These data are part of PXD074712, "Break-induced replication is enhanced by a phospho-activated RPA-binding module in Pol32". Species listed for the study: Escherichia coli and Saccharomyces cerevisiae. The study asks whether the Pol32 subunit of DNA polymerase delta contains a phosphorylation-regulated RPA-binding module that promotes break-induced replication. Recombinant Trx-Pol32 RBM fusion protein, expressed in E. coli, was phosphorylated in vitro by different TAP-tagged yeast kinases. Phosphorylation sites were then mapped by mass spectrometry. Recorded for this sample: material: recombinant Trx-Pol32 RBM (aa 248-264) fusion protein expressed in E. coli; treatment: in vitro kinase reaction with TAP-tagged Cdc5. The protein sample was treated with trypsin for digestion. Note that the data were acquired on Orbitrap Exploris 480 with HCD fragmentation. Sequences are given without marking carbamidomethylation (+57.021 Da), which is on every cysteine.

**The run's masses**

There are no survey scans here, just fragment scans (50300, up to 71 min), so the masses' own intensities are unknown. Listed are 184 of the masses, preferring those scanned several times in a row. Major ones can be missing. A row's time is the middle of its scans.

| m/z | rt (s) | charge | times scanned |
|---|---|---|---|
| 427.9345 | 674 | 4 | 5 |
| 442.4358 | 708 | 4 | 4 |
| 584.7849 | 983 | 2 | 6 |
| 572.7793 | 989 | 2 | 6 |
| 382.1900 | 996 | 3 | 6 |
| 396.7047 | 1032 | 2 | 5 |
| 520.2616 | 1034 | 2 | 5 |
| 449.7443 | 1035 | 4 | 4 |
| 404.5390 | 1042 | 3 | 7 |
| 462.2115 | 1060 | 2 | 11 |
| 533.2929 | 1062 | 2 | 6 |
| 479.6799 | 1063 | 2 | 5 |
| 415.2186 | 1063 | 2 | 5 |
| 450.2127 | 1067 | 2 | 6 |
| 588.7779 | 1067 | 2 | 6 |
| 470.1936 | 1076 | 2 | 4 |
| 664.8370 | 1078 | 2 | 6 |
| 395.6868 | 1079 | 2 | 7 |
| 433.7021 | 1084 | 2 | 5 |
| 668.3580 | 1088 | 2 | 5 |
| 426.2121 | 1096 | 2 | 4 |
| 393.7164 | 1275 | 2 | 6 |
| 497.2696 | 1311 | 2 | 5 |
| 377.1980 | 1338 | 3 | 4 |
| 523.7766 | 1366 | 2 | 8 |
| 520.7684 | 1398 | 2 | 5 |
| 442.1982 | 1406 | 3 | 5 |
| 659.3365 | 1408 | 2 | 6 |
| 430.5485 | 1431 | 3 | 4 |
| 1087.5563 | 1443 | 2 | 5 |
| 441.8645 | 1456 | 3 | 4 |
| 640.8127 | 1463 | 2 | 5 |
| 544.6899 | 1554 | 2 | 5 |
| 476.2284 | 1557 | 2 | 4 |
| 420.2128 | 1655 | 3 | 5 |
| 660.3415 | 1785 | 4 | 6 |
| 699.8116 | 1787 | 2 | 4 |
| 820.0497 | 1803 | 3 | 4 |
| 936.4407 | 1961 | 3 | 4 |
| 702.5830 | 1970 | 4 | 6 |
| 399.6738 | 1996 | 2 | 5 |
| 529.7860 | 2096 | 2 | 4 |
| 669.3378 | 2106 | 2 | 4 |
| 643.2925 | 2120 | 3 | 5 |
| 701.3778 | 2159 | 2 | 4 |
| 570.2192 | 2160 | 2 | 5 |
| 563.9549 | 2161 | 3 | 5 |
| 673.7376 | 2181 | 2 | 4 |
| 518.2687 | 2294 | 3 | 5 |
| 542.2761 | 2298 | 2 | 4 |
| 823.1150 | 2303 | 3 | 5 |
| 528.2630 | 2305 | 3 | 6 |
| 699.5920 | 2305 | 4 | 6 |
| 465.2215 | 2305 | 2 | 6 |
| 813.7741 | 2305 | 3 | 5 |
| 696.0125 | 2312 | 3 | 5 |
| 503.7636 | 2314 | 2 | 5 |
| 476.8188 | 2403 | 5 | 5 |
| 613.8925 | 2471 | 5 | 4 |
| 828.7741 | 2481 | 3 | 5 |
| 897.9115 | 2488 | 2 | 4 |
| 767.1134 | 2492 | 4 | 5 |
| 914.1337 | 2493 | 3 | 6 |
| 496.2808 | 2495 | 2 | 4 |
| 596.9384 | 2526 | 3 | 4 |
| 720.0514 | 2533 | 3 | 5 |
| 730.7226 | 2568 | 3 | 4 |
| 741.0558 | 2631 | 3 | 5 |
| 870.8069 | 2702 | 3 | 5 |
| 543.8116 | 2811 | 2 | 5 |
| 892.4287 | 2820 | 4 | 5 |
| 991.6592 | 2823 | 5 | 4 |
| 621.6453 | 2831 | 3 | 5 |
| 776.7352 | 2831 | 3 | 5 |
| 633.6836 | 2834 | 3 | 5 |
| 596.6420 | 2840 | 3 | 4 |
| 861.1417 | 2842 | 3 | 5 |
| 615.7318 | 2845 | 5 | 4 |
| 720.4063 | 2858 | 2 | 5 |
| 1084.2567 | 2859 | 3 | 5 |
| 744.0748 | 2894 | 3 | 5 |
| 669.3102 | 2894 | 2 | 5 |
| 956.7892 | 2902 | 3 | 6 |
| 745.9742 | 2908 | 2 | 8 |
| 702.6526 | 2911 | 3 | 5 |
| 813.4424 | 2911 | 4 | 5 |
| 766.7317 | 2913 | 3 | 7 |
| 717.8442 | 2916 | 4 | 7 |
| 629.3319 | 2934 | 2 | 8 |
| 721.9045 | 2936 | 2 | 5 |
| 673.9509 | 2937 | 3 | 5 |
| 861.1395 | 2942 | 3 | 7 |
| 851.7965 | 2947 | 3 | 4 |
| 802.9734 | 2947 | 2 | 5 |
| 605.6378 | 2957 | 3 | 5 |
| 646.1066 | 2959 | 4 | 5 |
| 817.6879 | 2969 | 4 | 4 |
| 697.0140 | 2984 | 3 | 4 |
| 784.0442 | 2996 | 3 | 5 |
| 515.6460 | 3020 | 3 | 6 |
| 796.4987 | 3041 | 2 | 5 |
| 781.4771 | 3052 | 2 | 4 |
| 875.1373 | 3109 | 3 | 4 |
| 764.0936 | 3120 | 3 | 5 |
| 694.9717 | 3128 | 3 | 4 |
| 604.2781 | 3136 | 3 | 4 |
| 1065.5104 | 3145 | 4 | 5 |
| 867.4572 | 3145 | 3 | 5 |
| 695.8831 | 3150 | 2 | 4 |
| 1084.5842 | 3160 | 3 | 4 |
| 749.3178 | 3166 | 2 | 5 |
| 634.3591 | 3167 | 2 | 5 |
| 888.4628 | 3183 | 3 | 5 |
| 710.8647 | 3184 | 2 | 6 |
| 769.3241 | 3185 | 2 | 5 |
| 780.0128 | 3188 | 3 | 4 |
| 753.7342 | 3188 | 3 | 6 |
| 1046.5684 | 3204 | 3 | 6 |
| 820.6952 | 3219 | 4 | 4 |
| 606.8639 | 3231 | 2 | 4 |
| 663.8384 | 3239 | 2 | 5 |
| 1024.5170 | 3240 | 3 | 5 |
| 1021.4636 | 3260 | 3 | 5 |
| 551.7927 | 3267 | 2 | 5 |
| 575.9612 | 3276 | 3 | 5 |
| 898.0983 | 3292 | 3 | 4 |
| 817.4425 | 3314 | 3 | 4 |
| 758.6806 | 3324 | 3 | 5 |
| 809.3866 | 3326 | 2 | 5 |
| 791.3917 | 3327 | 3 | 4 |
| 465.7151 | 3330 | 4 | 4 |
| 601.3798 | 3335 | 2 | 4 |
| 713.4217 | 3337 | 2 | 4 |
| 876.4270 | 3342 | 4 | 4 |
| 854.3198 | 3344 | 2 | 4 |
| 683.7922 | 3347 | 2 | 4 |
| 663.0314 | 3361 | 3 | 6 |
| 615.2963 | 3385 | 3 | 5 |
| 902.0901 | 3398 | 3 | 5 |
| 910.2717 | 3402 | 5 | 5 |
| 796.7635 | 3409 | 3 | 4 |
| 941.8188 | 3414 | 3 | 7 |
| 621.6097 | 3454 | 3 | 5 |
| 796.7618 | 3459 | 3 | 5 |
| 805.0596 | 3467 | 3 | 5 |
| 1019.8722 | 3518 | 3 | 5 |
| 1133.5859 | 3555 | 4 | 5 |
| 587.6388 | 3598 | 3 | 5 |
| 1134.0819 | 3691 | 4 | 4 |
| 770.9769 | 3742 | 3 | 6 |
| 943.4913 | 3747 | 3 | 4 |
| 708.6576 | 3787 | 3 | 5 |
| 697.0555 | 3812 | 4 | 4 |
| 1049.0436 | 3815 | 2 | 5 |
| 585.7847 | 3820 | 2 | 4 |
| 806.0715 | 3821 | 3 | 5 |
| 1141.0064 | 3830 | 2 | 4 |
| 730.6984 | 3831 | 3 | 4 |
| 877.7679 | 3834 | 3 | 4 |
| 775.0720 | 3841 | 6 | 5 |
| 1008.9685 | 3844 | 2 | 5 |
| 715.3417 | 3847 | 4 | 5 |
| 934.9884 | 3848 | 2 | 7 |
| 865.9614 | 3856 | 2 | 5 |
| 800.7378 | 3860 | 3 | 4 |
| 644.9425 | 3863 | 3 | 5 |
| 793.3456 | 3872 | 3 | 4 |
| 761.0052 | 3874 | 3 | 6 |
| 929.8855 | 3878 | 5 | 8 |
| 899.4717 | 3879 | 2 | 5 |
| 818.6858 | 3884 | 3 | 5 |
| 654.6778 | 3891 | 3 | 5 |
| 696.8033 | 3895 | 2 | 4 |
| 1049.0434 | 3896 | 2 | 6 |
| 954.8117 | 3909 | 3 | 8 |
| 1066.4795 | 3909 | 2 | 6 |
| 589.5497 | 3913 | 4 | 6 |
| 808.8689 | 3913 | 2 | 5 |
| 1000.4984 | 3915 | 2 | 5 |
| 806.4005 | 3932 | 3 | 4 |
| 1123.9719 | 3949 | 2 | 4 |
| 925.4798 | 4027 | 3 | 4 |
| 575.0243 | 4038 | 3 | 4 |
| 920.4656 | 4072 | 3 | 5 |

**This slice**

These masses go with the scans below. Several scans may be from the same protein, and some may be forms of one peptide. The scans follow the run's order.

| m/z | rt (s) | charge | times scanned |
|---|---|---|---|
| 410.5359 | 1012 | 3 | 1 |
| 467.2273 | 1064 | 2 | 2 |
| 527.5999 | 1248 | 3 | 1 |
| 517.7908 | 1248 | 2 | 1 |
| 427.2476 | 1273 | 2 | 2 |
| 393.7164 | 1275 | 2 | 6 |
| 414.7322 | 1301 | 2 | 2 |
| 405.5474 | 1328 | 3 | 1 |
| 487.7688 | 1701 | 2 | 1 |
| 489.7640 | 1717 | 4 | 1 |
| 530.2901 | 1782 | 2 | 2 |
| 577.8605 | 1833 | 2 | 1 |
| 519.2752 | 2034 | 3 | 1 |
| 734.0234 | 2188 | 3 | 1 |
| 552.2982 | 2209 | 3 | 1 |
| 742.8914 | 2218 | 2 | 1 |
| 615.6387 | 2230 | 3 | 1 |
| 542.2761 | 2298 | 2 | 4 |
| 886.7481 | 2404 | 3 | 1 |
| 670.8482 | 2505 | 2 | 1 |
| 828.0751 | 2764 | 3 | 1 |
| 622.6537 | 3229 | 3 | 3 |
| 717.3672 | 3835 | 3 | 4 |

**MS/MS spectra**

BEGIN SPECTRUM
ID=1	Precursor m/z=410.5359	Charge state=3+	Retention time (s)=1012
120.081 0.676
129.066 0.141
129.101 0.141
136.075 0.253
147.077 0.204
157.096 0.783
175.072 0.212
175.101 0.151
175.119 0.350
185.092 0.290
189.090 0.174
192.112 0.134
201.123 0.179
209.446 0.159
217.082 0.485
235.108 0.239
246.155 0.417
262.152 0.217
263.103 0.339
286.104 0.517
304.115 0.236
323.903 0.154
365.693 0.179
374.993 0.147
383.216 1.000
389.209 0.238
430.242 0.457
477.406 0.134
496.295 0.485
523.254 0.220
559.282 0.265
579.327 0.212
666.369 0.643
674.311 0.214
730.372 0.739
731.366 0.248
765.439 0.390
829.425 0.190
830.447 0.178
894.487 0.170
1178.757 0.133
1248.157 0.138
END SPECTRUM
Top candidate: PSSEVSM[Oxidation]IHAR
Match confidence: 99%
Source protein: Osmotically-inducible putative lipoprotein OsmE (osmE, P0ADB2)
Ion assignments: y3 at 383.216 | a2 at 157.096 | y6 at 730.372 | y6-CH4SO at 666.369 | internal SSE-H2O at 286.104 | y4 at 496.295 | y2 at 246.155 | y7-CH4SO at 765.439 | y1 at 175.119 | b2 at 185.092 | internal SSE at 304.115 | y9^2 at 523.254 | y7 at 829.425 | y6^2 at 365.693 | y3^2 at 192.112

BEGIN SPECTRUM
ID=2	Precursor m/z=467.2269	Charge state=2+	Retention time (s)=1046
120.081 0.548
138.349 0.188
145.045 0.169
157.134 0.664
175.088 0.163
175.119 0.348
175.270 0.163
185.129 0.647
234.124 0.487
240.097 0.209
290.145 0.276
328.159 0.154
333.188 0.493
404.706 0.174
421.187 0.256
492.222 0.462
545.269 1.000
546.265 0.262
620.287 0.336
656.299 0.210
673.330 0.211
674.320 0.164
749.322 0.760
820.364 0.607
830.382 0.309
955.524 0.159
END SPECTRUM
Top candidate: LAEQAMDR
Match confidence: 99%
Source protein: Histidine biosynthesis bifunctional protein HisB (hisB, P06987)
Ion assignments: y6 at 749.322 | a2 at 157.134 | b2 at 185.129 | y7 at 820.364 | y4 at 492.222 | y1 at 175.119 | y5 at 620.287 | y2 at 290.145 | y3 at 421.187

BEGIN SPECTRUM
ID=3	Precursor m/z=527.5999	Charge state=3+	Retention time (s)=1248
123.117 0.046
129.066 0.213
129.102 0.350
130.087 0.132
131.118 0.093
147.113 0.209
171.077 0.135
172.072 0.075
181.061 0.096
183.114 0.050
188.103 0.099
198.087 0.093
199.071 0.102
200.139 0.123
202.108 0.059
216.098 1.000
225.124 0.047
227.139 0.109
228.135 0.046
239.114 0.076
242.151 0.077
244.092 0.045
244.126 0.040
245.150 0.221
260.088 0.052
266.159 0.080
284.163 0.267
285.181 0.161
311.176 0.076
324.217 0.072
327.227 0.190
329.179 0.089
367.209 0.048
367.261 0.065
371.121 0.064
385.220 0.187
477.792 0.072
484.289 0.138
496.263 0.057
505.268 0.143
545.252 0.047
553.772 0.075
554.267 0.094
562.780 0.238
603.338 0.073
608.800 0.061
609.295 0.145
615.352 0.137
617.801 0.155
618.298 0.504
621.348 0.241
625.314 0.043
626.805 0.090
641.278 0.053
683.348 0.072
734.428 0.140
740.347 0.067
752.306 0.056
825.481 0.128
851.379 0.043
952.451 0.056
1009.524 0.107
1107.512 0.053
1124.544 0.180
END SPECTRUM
Top candidate: TNIQDGSMLHVTHK
Match confidence: 99%
Source protein: Protein YrdA (yrdA, P0A9W9)
Ion assignments: b2 at 216.098 | y11-NH3^2 at 618.298 | y1-H2O at 129.102 | y5 at 621.348 | y10^2 at 562.780 | y1 at 147.113 | y3 at 385.220 | y10 at 1124.544 | y11-H2O^2 at 617.801 | y9^2 at 505.268 | y6 at 734.428 | y4 at 484.289 | y1-NH3 at 130.087 | internal NI-CO at 200.139 | y9 at 1009.524 | b2-NH3 at 199.071 | a2 at 188.103 | b5-H2O at 554.267 | b2-H2O at 198.087 | y11^2 at 626.805 | b3 at 329.179 | y2-H2O at 266.159 | internal IQ at 242.151 | y5^2 at 311.176 | internal TH at 239.114 | y10-H2O^2 at 553.772 | y5-H2O at 603.338 | y12^2 at 683.348 | y9-H2O^2 at 496.263 | y10-NH3 at 1107.512 | internal DGS at 260.088 | y3-H2O at 367.209 | internal NI at 228.135 | internal QD at 244.092

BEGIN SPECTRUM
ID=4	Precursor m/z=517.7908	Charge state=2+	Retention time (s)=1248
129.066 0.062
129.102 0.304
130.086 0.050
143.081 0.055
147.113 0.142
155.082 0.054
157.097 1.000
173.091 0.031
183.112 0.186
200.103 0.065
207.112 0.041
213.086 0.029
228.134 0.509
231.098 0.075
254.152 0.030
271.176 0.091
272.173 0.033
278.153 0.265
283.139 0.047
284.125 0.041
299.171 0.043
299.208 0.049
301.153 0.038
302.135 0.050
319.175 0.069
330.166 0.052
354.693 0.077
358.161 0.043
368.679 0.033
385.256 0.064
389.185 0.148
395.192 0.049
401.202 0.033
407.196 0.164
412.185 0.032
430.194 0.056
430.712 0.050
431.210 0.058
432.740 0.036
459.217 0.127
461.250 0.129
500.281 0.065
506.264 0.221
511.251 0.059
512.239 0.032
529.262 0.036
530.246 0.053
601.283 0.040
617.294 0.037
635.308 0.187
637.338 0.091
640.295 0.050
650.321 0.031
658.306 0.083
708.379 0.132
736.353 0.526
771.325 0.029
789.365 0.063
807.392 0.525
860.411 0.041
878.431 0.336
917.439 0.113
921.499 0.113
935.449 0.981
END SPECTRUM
Top candidate: IGGVAHDLPR
Match confidence: 99%
Source protein: NADH-quinone oxidoreductase subunit C/D (nuoC, P33599)
Ion assignments: b3 at 228.134 | y6 at 708.379 | y9^2 at 461.250 | y9 at 921.499 | y5 at 637.338 | y6^2 at 354.693 | y5^2 at 319.175 | y4 at 500.281 | y3 at 385.256 | y8^2 at 432.740 | y2 at 272.173 | b7 at 650.321
Further peaks fit a co-eluting peptide: VGAATEVEMK [z=2] - y1 at 147.113 | b2 at 157.097 | y2 at 278.153 | b4 at 299.171 | y3 at 407.196 | y4 at 506.264 | b6 at 529.262 | y5 at 635.308 | y6 at 736.353 | y7 at 807.392 | y8 at 878.431 | y9 at 935.449

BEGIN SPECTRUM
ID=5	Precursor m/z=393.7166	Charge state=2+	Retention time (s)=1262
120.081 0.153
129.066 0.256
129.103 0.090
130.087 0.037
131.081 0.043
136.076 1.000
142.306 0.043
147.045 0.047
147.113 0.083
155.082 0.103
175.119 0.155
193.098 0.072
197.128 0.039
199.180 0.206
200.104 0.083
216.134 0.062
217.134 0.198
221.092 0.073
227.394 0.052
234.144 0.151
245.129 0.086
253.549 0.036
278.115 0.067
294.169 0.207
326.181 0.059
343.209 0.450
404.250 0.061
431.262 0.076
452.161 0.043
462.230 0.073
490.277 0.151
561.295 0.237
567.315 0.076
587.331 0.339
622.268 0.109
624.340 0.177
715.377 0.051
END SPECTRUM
Top candidate: AGAPFPAR
Match confidence: 99%
Source protein: Putative transposase InsL for insertion sequence element IS186A (insL1, P0CF91)
Ion assignments: y3 at 343.209 | y5 at 587.331 | b2 at 129.066 | y5^2 at 294.169 | y1 at 175.119 | imm. F at 120.081 | y4 at 490.277 | b3 at 200.104 | y3-NH3 at 326.181

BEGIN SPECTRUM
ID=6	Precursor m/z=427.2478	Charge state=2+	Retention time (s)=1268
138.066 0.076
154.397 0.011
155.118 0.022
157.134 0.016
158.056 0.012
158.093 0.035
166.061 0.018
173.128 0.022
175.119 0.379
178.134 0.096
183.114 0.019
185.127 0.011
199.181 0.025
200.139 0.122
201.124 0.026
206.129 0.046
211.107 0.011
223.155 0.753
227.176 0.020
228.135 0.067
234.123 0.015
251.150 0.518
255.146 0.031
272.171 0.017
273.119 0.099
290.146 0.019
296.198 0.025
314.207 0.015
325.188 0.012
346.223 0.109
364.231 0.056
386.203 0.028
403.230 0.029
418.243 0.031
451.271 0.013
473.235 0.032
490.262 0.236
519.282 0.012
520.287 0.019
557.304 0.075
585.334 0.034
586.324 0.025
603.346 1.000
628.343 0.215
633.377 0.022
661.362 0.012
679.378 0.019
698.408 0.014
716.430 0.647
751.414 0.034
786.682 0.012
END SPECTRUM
Top candidate: HLISIDR
Match confidence: 99%
Source protein: NADH-quinone oxidoreductase subunit C/D (nuoC, P33599)
Ion assignments: y5 at 603.346 | a2 at 223.155 | y6 at 716.430 | b2 at 251.150 | y1 at 175.119 | y4 at 490.262 | b3-H2O at 346.223 | y2-NH3 at 273.119 | b3 at 364.231 | y1-NH3 at 158.093 | y5-H2O at 585.334 | y4-NH3 at 473.235 | parent-H2O^2 at 418.243 | y3 at 403.230 | y3-NH3 at 386.203 | internal IS at 201.124 | internal LI-CO at 199.181 | internal LIS-H2O at 296.198 | y5-NH3 at 586.324 | internal IS-CO at 173.128 | internal LI at 227.176 | y2 at 290.146 | internal IS-H2O at 183.114 | b6 at 679.378 | internal LIS at 314.207 | b4 at 451.271 | b6-H2O at 661.362

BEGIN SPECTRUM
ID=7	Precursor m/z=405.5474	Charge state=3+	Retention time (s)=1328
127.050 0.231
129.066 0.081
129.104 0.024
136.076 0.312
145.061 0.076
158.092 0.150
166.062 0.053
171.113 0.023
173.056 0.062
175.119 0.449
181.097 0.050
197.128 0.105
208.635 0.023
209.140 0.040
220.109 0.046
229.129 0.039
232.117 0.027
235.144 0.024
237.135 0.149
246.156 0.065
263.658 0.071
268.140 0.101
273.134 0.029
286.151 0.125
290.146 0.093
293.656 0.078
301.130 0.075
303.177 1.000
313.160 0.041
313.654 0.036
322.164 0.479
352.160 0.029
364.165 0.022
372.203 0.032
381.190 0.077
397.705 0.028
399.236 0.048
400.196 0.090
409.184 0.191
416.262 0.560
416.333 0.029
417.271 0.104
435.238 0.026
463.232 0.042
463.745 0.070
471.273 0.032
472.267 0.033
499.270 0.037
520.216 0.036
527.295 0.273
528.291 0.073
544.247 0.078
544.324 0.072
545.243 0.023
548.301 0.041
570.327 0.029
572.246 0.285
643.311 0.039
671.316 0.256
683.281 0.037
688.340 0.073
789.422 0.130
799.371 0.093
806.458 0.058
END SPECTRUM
Top candidate: GDVHYVQIGAR
Match confidence: 99%
Source protein: Protein YrdA (yrdA, P0A9W9)
Ion assignments: y3 at 303.177 | y4 at 416.262 | y1 at 175.119 | imm. Y at 136.076 | b5 at 572.246 | y5-NH3 at 527.295 | b6 at 671.316 | b4 at 409.184 | y1-NH3 at 158.092 | internal VH at 237.135 | y7-NH3 at 789.422 | y3-NH3 at 286.151 | b7 at 799.371 | b7^2 at 400.196 | internal GA at 129.066 | a4 at 381.190 | a2 at 145.061 | internal HY at 301.130 | y5 at 544.324 | y8-NH3^2 at 463.745 | y2 at 246.156 | b2 at 173.056 | y7 at 806.458 | y4-NH3 at 399.236 | internal VH-CO at 209.140 | y2-NH3 at 229.129 | internal VHYV at 499.270 | y8^2 at 472.267 | internal DVH at 352.160 | internal HY-CO at 273.134 | y4^2 at 208.635 | internal IG at 171.113

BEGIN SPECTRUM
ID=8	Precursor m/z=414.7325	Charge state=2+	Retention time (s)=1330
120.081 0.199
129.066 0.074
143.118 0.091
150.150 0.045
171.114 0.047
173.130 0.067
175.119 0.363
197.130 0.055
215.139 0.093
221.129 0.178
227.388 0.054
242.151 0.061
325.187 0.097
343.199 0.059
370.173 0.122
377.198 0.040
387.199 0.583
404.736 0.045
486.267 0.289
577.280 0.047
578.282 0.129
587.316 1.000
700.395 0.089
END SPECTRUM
Top candidate: AGITVPDR
Match confidence: 99%
Source protein: NADH-quinone oxidoreductase subunit C/D (nuoC, P33599)
Ion assignments: y5 at 587.316 | y3 at 387.199 | y1 at 175.119 | y4 at 486.267 | y3-NH3 at 370.173 | b4-H2O at 325.187 | internal IT at 215.139 | internal GI-CO at 143.118 | y6 at 700.395 | b2 at 129.066 | b3 at 242.151 | b4 at 343.199 | internal VP at 197.130 | internal GI at 171.114

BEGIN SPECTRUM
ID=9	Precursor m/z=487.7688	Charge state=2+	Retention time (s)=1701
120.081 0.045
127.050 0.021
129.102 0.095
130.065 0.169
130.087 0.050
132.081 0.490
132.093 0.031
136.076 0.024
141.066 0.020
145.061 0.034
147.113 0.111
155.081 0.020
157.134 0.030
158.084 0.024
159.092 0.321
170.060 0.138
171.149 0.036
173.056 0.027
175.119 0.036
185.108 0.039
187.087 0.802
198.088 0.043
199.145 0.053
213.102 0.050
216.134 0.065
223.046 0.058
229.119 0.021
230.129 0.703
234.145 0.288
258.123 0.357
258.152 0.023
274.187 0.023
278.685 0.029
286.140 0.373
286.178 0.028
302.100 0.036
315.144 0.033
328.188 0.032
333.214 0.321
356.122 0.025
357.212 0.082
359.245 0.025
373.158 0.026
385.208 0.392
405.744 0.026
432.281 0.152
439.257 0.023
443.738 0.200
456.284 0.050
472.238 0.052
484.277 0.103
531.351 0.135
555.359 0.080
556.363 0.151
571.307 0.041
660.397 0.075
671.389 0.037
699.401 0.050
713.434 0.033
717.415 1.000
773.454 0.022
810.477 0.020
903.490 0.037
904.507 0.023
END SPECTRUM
Top candidate: AWGEVVVSK
Match confidence: 99%
Source protein: Maltose/maltodextrin import ATP-binding protein MalK (malK, P68188)
Ion assignments: y7 at 717.415 | a2 at 230.129 | internal GEVV at 385.208 | internal GEV at 286.140 | b2 at 258.123 | imm. W at 159.092 | y3 at 333.214 | y2 at 234.145 | y8-NH3^2 at 443.738 | y4 at 432.281 | y5 at 531.351 | y1 at 147.113 | y1-H2O at 129.102 | y6 at 660.397 | y2-H2O at 216.134 | internal VV at 199.145 | y1-NH3 at 130.087 | y7-H2O at 699.401 | y8 at 903.490 | internal VV-CO at 171.149 | b3 at 315.144 | internal EVV at 328.188 | internal VVS at 286.178 | internal EV at 229.119

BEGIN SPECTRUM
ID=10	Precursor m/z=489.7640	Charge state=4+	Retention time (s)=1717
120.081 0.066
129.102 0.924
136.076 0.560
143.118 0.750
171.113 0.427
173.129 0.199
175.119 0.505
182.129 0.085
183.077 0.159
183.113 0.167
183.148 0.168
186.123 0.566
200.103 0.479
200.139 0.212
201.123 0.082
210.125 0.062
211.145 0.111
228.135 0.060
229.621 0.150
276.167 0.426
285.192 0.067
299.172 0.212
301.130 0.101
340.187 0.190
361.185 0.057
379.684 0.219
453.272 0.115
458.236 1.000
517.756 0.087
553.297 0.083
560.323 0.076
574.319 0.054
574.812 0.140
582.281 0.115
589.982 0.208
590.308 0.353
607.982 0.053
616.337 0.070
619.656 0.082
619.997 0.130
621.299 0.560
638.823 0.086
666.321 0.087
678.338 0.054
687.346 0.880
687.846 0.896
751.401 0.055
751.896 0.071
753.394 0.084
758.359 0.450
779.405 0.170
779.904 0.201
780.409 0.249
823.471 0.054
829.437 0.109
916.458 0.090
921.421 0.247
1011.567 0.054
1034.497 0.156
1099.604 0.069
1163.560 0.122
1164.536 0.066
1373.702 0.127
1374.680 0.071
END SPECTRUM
Top candidate: VAQVGKPLELYHYPADR
Match confidence: 99%
Source protein: Maltose/maltodextrin import ATP-binding protein MalK (malK, P68188)
Ion assignments: y4 at 458.236 | y11^2 iso1 at 687.846 | y11^2 at 687.346 | a2 at 143.118 | internal GK at 186.123 | imm. Y at 136.076 | y5 at 621.299 | y1 at 175.119 | internal AQ at 200.103 | y6 at 758.359 | b2 at 171.113 | y13^2 iso1 at 780.409 | y7 at 921.421 | y6^2 at 379.684 | internal QV-CO at 200.139 | b3 at 299.172 | y13^2 at 779.904 | internal PLE at 340.187 | internal PL-CO at 183.148 | y8 at 1034.497 | y4^2 at 229.621 | y11 at 1373.702 | y9 at 1163.560 | y9^2 at 582.281 | internal PLEL at 453.272 | internal PL at 211.145 | y14^2 at 829.437 | internal YH at 301.130 | y8^2 at 517.756 | y10^2 at 638.823 | internal PLELYH at 753.394 | y14^3 at 553.297 | y16^3 at 619.656 | y12^2 iso1 at 751.896 | internal PLELY at 616.337 | internal VGK at 285.192 | internal QV at 228.135 | y3 at 361.185 | y12^2 at 751.401 | y11-H2O^2 at 678.338

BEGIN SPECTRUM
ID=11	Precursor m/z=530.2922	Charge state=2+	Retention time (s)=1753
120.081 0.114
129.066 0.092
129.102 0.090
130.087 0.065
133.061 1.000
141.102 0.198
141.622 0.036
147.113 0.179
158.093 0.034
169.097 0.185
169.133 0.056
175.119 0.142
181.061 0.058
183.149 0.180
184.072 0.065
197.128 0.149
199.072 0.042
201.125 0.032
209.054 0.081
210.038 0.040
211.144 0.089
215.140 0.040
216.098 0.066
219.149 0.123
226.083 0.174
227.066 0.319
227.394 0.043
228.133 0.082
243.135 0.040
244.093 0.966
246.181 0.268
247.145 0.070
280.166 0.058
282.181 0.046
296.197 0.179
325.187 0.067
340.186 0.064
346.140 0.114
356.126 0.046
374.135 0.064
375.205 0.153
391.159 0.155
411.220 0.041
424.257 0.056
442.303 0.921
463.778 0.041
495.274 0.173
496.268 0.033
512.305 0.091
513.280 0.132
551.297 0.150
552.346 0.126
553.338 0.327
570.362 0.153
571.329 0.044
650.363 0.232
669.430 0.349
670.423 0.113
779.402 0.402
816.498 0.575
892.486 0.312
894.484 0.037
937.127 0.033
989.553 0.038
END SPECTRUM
Top candidate: DQFVQPVVK
Match confidence: 90%
Source protein: Osmotically-inducible putative lipoprotein OsmE (osmE, P0ADB2)
Ion assignments: b2 at 244.093 | y4 at 442.303 | y7 at 816.498 | y6 at 669.430 | y5-NH3 at 553.338 | b2-NH3 at 227.066 | y2 at 246.181 | internal PVV at 296.197 | y1 at 147.113 | b2-H2O at 226.083 | b3 at 391.159 | internal QFV at 375.205 | y5 at 570.362 | internal PV at 197.128 | internal FV-CO at 219.149 | imm. F at 120.081 | y1-H2O at 129.102 | internal VQ at 228.133 | internal FV at 247.145 | internal VQP at 325.187 | a2 at 216.098 | y1-NH3 at 130.087 | b3-NH3 at 374.135 | internal VQPV at 424.257 | internal PV-CO at 169.133

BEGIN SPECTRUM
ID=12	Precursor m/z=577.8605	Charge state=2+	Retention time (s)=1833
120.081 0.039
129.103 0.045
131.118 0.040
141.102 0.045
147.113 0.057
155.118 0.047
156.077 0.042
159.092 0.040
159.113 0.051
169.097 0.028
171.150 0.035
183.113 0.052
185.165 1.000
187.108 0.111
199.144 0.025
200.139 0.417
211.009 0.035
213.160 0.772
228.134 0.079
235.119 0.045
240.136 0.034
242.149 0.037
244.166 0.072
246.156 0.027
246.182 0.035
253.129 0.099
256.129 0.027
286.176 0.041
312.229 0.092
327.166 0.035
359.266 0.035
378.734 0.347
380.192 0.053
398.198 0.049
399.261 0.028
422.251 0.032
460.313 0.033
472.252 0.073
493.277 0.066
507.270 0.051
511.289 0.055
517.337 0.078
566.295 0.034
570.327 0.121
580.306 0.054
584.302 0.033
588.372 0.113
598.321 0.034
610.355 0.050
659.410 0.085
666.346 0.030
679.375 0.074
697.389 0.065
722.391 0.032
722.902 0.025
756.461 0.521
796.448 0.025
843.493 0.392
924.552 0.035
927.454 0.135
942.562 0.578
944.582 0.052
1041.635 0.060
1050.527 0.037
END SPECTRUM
Top candidate: IVVSPAAGTIVK
Match confidence: 99%
Source protein: PTS N-acetyl glucosamine transporter subunit IIABC (AU473_23190, A0AAN1E564)
Ion assignments: a2 at 185.165 | b2 at 213.160 | y10 at 942.562 | y8 at 756.461 | y9 at 843.493 | y8^2 at 378.734 | y6 at 588.372 | internal VS at 187.108 | b3 at 312.229 | y7 at 659.410 | y5 at 517.337 | y11 at 1041.635 | y1 at 147.113 | internal PAAGTI at 511.289 | internal VS-CO at 159.113 | internal PA-CO at 141.102 | y1-H2O at 129.103 | y6-NH3^2 at 286.176 | y10-H2O at 924.552 | internal VV-CO at 171.150 | y2 at 246.182 | y3 at 359.266 | internal SPAA at 327.166 | internal PAA at 240.136 | y4 at 460.313 | y9^2 at 422.251 | internal PA at 169.097 | b4 at 399.261 | internal SPA at 256.129 | internal VV at 199.144

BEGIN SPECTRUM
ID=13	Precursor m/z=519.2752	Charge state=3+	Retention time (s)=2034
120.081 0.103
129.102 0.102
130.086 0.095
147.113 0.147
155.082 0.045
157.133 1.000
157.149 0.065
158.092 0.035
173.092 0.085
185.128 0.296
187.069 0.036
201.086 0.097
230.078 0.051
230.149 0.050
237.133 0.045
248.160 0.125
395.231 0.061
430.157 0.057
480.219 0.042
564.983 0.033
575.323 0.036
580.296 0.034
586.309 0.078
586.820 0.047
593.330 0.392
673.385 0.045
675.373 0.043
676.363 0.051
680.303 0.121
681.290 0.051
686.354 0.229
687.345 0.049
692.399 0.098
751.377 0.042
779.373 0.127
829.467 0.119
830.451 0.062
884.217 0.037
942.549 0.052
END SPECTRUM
Top candidate: ALAENDLHVPTFTK
Match confidence: 99%
Source protein: NADH-quinone oxidoreductase subunit C/D (nuoC, P33599)
Ion assignments: a2 at 157.133 | y5 at 593.330 | b2 at 185.128 | y12^2 at 686.354 | y1 at 147.113 | y2 at 248.160 | y7 at 829.467 | imm. F at 120.081 | y1-H2O at 129.102 | y6 at 692.399 | internal AE at 201.086 | y1-NH3 at 130.086 | internal AE-CO at 173.092 | y10^2 at 586.309 | y3 at 395.231 | internal AEND at 430.157 | y8 at 942.549 | internal ND at 230.078 | y2-H2O at 230.149 | internal HV at 237.133 | y6-NH3 at 675.373 | internal NDLH at 480.219 | y5-H2O at 575.323

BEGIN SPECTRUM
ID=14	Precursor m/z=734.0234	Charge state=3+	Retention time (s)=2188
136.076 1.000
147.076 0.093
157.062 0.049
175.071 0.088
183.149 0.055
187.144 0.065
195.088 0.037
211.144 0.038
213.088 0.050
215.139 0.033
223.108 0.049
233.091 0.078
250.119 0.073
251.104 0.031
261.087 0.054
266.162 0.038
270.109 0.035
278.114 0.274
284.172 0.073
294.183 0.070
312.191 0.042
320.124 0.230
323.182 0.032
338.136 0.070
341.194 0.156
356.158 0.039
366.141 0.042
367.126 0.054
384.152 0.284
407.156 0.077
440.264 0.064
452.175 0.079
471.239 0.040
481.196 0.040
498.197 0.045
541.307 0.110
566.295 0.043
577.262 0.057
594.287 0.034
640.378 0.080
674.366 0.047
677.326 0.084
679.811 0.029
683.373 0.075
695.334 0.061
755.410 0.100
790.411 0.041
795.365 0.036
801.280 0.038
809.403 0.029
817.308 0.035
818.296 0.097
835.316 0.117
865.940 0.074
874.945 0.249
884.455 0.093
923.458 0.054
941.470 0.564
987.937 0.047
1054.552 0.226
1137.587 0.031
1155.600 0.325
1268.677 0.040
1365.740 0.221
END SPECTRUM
Top candidate: SSYNPDGNPLTIGEDVTVGHK
Match confidence: 99%
Source protein: Protein YrdA (yrdA, P0A9W9)
Ion assignments: imm. Y at 136.076 | y9 at 941.470 | y11 at 1155.600 | internal NPDG at 384.152 | internal YN at 278.114 | y17^2 at 874.945 | b3-H2O at 320.124 | y10 at 1054.552 | y13 at 1365.740 | y3 at 341.194 | b8 at 835.316 | y5 at 541.307 | y7 at 755.410 | b8-NH3 at 818.296 | a2 at 147.076 | y8 at 884.455 | b2 at 175.071 | y6 at 640.378 | b4 at 452.175 | internal SY-H2O at 233.091 | y13^2 at 683.373 | y17-H2O^2 at 865.940 | internal YN-CO at 250.119 | y2 at 284.172 | internal PLT-H2O at 294.183 | b3 at 338.136 | internal LT-CO at 187.144 | y4 at 440.264 | internal PL-CO at 183.149 | y9-H2O at 923.458 | internal PD at 213.088 | internal SY-CO at 223.108 | b2-H2O at 157.062 | y13-H2O^2 at 674.366 | internal PLT at 312.191 | y12 at 1268.677 | y9^2 at 471.239 | y2-H2O at 266.162 | internal PL at 211.144 | internal GH at 195.088 | internal PDG at 270.109 | b8-H2O at 817.308 | internal PDGNPL at 594.287 | internal LT at 215.139 | y3-H2O at 323.182 | internal SY at 251.104 | y11-H2O at 1137.587

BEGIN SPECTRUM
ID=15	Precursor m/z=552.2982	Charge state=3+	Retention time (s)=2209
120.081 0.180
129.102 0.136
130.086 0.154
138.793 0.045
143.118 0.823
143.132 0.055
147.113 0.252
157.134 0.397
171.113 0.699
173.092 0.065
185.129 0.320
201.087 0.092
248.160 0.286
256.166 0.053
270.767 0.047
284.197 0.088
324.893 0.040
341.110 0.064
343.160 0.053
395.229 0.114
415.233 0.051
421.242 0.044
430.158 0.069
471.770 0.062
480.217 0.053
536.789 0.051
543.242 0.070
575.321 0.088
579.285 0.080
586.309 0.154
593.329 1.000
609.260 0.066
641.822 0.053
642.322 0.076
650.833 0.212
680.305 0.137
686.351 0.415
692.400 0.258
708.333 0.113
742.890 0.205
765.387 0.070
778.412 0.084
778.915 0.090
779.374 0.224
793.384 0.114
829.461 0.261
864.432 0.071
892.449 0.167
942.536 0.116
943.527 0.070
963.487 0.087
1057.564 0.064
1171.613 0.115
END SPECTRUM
Compared with scan 13, this peptide measures about 99.07 Da heavier. Recurring here: scan 13's y2, y3, y5, y6, y7, y8, y10^2 and y12^2. Shifted by that mass: that scan's b2 to 284.197 (b3 here).
Top candidate: VALAENDLHVPTFTK
Match confidence: 99%
Source protein: NADH-quinone oxidoreductase subunit C/D (nuoC, P33599)
Ion assignments: y5 at 593.329 | a2 at 143.118 | b2 at 171.113 | y12^2 at 686.351 | internal AL-CO at 157.134 | internal AL at 185.129 | y2 at 248.160 | y7 at 829.461 | y6 at 692.400 | y1 at 147.113 | y11^2 at 650.833 | y13^2 at 742.890 | imm. F at 120.081 | y10^2 at 586.309 | y1-NH3 at 130.086 | y1-H2O at 129.102 | y8 at 942.536 | y10 at 1171.613 | y3 at 395.229 | internal AE at 201.087 | y14^2 iso1 at 778.915 | b3 at 284.197 | y5-H2O at 575.321 | b9 at 963.487 | y14^2 at 778.412 | y11-NH3^2 at 642.322 | internal AEND at 430.158 | internal AE-CO at 173.092 | y9 at 1057.564 | y8^2 at 471.770 | internal NDLH at 480.217 | y11-H2O^2 at 641.822 | internal ALA at 256.166 | internal NDL at 343.160 | y7^2 at 415.233

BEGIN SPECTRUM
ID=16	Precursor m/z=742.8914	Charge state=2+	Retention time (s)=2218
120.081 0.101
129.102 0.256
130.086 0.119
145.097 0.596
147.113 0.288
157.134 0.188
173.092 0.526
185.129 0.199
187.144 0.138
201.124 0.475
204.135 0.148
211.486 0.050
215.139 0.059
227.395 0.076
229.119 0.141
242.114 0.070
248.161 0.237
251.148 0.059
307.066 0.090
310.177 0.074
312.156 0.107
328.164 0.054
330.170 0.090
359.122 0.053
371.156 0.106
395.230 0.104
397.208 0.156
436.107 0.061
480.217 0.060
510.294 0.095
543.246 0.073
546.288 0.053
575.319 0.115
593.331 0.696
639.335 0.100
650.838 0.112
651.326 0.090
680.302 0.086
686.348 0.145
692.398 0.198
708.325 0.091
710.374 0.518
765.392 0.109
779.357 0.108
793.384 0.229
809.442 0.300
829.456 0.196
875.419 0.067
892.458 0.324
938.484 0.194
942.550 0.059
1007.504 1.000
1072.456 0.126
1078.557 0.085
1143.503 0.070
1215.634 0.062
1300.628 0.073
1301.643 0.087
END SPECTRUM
Compared with scan 13, this peptide measures about 71.04 Da lighter. The peaks in common include that scan's y1, y2, y3, y5, y6, y7, y8 and y12^2.
Top candidate: LAENDLHVPTFTK
Match confidence: 99%
Source protein: NADH-quinone oxidoreductase subunit C/D (nuoC, P33599)
Ion assignments: y5 at 593.331 | b8 at 892.458 | y1 at 147.113 | y1-H2O at 129.102 | y2 at 248.161 | b7 at 793.384 | b2 at 185.129 | y6 at 692.398 | y7 at 829.456 | a2 at 157.134 | y12^2 at 686.348 | y1-NH3 at 130.086 | y5-H2O at 575.319 | y11^2 at 650.838 | a7 at 765.392 | y3 at 395.230 | imm. F at 120.081 | b5 at 543.246 | b8-NH3 at 875.419 | y8 at 942.550 | internal END at 359.122

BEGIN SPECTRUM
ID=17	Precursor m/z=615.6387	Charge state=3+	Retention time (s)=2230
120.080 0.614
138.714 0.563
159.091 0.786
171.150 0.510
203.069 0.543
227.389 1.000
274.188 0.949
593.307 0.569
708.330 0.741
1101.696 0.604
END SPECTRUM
Top candidate: SDELKEPQPLDFGDVR
Match confidence: 90%
Source protein: Uncharacterized WD repeat-containing protein YNL035C (YNL035C, P53962, Saccharomyces cerevisiae)
Ion assignments: y2 at 274.188 | y6 at 708.330 | imm. F at 120.080 | y5 at 593.307 | b2 at 203.069

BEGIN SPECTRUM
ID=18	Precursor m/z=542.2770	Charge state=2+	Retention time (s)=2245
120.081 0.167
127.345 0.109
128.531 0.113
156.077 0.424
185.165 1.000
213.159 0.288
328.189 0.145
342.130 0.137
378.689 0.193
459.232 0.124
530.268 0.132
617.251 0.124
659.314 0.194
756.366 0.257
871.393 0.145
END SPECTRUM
Top candidate: LVDPEAFGVH
Match confidence: 99%
Source protein: DNA polymerase III subunit epsilon (dnaQ, P03007)
Ion assignments: a2 at 185.165 | y1 at 156.077 | b2 at 213.159 | y7 at 756.366 | y6 at 659.314 | y7^2 at 378.689 | imm. F at 120.081 | y8 at 871.393 | b3 at 328.189 | internal DPE at 342.130 | y5 at 530.268 | y4 at 459.232

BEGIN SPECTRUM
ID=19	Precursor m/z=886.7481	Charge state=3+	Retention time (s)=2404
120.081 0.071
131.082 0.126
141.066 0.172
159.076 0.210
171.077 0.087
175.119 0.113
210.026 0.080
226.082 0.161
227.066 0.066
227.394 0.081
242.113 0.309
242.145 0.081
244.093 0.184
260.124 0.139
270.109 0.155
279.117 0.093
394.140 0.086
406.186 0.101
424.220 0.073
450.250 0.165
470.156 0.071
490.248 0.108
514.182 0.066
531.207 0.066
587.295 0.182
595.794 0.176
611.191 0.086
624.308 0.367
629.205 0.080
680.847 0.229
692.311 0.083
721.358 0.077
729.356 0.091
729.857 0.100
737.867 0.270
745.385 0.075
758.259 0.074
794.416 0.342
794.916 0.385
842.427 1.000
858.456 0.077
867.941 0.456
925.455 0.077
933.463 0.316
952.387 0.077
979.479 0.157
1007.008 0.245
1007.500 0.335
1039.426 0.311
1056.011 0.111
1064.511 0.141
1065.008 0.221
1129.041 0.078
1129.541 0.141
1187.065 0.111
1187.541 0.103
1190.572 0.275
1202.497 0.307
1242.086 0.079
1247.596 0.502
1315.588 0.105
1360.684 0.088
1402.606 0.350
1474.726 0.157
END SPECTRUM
Top candidate: GTENEDFMFLNLGPNHPSAHGAFR
Match confidence: 90%
Source protein: NADH-quinone oxidoreductase subunit C/D (nuoC, P33599)
Ion assignments: y8 at 842.427 | y12 at 1247.596 | y16^2 at 867.941 | y15^2 iso1 at 794.916 | y12^2 at 624.308 | y15^2 at 794.416 | y17^2 at 933.463 | y11 at 1190.572 | y14^2 at 737.867 | y18^2 at 1007.008 | y13^2 at 680.847 | y19^2 iso1 at 1065.008 | b2 at 159.076 | internal EN at 244.093 | y5 at 587.295 | y11^2 at 595.794 | b2-H2O at 141.066 | y4 at 450.250 | internal EN-H2O at 226.082 | y9 at 979.479 | y14 at 1474.726 | b3-H2O at 270.109 | y20^2 iso1 at 1129.541 | y19^2 at 1064.511 | a3 at 260.124 | a2 at 131.082 | y1 at 175.119 | y19-NH3^2 at 1056.011 | y9^2 at 490.248 | internal GPNH at 406.186 | y14-NH3^2 iso1 at 729.857 | internal FM at 279.117 | y14-NH3^2 at 729.356 | y13 at 1360.684 | internal DFM at 394.140 | b6-NH3 at 629.205 | y22-NH3^2 at 1242.086 | y20^2 at 1129.041 | y7 at 745.385 | imm. F at 120.081 | b5 at 531.207 | b5-NH3 at 514.182

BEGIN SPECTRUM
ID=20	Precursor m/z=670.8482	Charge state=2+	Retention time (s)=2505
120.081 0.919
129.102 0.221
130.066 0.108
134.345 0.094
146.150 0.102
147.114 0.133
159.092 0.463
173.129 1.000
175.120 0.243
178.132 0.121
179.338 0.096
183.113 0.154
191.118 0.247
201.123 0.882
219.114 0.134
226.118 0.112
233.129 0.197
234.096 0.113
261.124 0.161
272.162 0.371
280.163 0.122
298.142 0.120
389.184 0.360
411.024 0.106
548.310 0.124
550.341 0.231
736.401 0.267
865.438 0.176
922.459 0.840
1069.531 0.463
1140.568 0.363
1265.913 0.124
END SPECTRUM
Top candidate: SLAFGEADYIVR
Match confidence: 99%
Source protein: Putative transposase InsL for insertion sequence element IS186A (insL1, P0CF91)
Ion assignments: a2 at 173.129 | imm. F at 120.081 | b2 at 201.123 | y8 at 922.459 | y9 at 1069.531 | b3 at 272.162 | y10 at 1140.568 | y6 at 736.401 | internal AF-CO at 191.118 | y1 at 175.120 | y4 at 550.341 | y7 at 865.438 | b2-H2O at 183.113 | internal AF at 219.114

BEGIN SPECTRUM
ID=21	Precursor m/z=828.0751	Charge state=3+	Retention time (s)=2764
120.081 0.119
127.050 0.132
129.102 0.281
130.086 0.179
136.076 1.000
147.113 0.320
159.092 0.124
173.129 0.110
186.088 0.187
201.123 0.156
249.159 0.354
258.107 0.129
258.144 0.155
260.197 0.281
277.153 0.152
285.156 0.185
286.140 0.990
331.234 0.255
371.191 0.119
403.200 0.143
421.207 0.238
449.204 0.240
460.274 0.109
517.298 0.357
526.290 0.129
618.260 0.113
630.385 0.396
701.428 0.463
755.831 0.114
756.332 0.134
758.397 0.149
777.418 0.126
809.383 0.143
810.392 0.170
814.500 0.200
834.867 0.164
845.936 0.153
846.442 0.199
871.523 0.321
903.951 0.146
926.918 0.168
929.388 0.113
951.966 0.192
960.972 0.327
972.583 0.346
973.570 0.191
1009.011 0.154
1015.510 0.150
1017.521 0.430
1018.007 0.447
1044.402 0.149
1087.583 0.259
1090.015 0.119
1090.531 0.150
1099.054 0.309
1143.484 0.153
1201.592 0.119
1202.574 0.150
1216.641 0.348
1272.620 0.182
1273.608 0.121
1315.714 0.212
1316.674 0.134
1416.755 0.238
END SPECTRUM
Top candidate: GDLYIDDHHTVEDTGLALGEALK
Match confidence: 99%
Source protein: Histidine biosynthesis bifunctional protein HisB (hisB, P06987)
Ion assignments: imm. Y at 136.076 | b3 at 286.140 | y7 at 701.428 | y19^2 at 1017.521 | y6 at 630.385 | y5 at 517.298 | internal LY-CO at 249.159 | y12 at 1216.641 | y10 at 972.583 | y18^2 at 960.972 | y9 at 871.523 | y1 at 147.113 | y20^2 at 1099.054 | y1-H2O at 129.102 | y2 at 260.197 | y11 at 1087.583 | y3 at 331.234 | b4 at 449.204 | y14 at 1416.755 | a4 at 421.207 | y13 at 1315.714 | y8 at 814.500 | y16^2 iso1 at 846.442 | y18-H2O^2 at 951.966 | y1-NH3 at 130.086 | b17^2 at 926.918 | b15^2 at 834.867 | internal TV at 201.123 | a3 at 258.144 | y19-NH3^2 at 1009.011 | y16^2 at 845.936 | internal LY at 277.153 | y20-NH3^2 at 1090.531 | b13^2 iso1 at 756.332 | internal GEA at 258.107 | y15^2 at 777.418 | internal ALGE at 371.191 | y20-H2O^2 at 1090.015 | b13^2 at 755.831 | b8 at 929.388 | internal TV-CO at 173.129 | y4 at 460.274
Further peaks fit a co-eluting peptide: ANVVADAWAMGGQIPR [z=2] - b2 at 186.088 | b3 at 285.156 | y7 at 758.397 | y9 at 1015.510 | y12 at 1272.620

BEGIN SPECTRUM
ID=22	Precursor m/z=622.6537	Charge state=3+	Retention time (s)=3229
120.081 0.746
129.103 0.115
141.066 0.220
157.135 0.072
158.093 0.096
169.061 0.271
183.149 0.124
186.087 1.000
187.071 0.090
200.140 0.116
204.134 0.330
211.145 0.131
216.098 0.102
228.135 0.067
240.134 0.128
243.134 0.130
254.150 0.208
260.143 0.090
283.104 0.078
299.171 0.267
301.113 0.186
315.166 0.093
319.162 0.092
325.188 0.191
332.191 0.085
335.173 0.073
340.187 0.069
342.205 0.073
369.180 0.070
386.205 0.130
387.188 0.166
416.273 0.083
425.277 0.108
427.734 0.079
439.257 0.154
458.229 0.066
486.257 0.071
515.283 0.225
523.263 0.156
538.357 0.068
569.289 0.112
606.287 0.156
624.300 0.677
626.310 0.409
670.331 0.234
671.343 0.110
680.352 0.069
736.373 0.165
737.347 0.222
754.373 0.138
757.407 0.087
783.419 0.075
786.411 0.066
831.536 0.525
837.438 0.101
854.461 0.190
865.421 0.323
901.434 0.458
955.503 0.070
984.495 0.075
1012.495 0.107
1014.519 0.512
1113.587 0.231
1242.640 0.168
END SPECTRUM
Top candidate: RFDFLGEFPLEPVN[Deamidated]GK
Match confidence: 98%
Source protein: UDP-N-acetylmuramate--L-alanine ligase (murC, P65471)
Ion assignments: imm. F at 120.081 | y6-H2O at 626.310 | y2 at 204.134 | b7 at 865.421 | y5 at 515.283 | y8 at 854.461 | b6 at 736.373 | internal LEPV at 439.257 | y1-H2O at 129.103 | b8 at 1012.495 | y8-NH3 at 837.438 | y3 at 319.162 | y7 at 757.407 | y8^2 at 427.734 | y9-NH3 at 984.495 | internal PVN[Deamidated]G at 369.180 | b5^2 at 340.187

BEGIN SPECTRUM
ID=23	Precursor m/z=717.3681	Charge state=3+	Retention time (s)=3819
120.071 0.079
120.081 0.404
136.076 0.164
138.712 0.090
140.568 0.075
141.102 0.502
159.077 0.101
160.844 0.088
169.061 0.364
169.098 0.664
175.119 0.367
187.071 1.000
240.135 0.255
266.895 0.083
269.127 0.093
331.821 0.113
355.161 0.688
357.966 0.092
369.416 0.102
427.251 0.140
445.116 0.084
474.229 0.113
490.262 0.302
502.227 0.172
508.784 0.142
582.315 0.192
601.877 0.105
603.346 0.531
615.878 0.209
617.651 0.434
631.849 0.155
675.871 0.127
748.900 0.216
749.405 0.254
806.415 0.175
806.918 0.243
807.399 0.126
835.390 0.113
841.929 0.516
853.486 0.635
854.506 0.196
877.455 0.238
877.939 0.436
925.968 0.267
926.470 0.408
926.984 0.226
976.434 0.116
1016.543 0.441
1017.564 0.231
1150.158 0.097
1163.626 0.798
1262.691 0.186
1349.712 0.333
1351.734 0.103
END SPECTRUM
Against scan 6, this peptide measures about 1296.60 Da heavier. Recurring here: scan 6's y1, y4 and y5.
Top candidate: EGLPAADFSVFYHLISIDR
Match confidence: 99%
Source protein: NADH-quinone oxidoreductase subunit C/D (nuoC, P33599)
Ion assignments: b2 at 187.071 | y9 at 1163.626 | internal PAAD at 355.161 | internal PA at 169.098 | y7 at 853.486 | y5 at 603.346 | y14^2 at 841.929 | internal PA-CO at 141.102 | y8 at 1016.543 | y16^3 at 617.651 | y16^2 iso1 at 926.470 | imm. F at 120.081 | y1 at 175.119 | b2-H2O at 169.061 | y11 at 1349.712 | y4 at 490.262 | y16^2 at 925.968 | internal PAA at 240.135 | y12^2 iso1 at 749.405 | y13^2 iso1 at 806.918 | y15^2 at 877.455 | y12^2 at 748.900 | y9^2 at 582.315 | y10 at 1262.691 | y13^2 at 806.415 | internal PAADF at 502.227 | imm. Y at 136.076 | y10^2 at 631.849 | y8^2 at 508.784 | y7^2 at 427.251 | a2 at 159.077

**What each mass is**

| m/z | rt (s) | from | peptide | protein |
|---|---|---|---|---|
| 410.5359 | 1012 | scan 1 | PSSEVSM[Oxidation]IHAR | osmE |
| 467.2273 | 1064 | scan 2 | LAEQAMDR | hisB |
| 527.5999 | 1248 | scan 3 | TNIQDGSMLHVTHK | yrdA |
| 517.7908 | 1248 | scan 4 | IGGVAHDLPR | nuoC |
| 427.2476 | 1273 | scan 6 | HLISIDR | nuoC |
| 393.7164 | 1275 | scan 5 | AGAPFPAR | insL1 |
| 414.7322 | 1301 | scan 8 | AGITVPDR | nuoC |
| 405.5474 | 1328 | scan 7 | GDVHYVQIGAR | yrdA |
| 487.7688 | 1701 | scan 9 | AWGEVVVSK | malK |
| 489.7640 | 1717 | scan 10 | VAQVGKPLELYHYPADR | malK |
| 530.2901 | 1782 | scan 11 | DQFVQPVVK | osmE |
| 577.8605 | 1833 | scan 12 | IVVSPAAGTIVK | PTS N-acetyl glucosamine transporter subunit IIABC (A0AAN1E564) |
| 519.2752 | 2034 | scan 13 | ALAENDLHVPTFTK | nuoC |
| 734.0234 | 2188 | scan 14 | SSYNPDGNPLTIGEDVTVGHK | yrdA |
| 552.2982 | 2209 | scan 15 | VALAENDLHVPTFTK | nuoC |
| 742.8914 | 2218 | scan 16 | LAENDLHVPTFTK | nuoC |
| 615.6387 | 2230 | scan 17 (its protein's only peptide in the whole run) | SDELKEPQPLDFGDVR | YNL035C (rests on one peptide) |
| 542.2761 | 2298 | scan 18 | LVDPEAFGVH | dnaQ |
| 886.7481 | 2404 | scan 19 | GTENEDFMFLNLGPNHPSAHGAFR | nuoC |
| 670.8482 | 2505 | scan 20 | SLAFGEADYIVR | insL1 |
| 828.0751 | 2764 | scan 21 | GDLYIDDHHTVEDTGLALGEALK | hisB |
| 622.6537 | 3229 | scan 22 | RFDFLGEFPLEPVN[Deamidated]GK | murC |
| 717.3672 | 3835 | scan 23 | EGLPAADFSVFYHLISIDR | nuoC |

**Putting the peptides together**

- Scans 1 and 11: 2 peptides of Osmotically-inducible putative lipoprotein OsmE (osmE, P0ADB2). These scans cover residues 29-37 and 55-65 of its 112 residues.
- Scans 2 and 21: 2 peptides of Histidine biosynthesis bifunctional protein HisB (hisB, P06987). These scans cover residues 115-122 and 222-244 of its 355 residues.
- Scans 3, 7 and 14: 3 peptides of Protein YrdA (yrdA, P0A9W9). These scans cover residues 47-92 of its 184 residues.
- Scans 4, 6, 8, 13, 15, 16, 19 and 23: 8 peptides of NADH-quinone oxidoreductase subunit C/D (nuoC, P33599). These scans cover residues 85-103, 111-125, 205-228, 291-298 and 361-370 of its 596 residues.
- Scans 5 and 20: 2 peptides of Putative transposase InsL for insertion sequence element IS186A (insL1, P0CF91). These scans cover residues 182-193 and 238-245 of its 370 residues.
- Scans 9 and 10: 2 peptides of Maltose/maltodextrin import ATP-binding protein MalK (malK, P68188). These scans cover residues 12-20 and 212-228 of its 371 residues.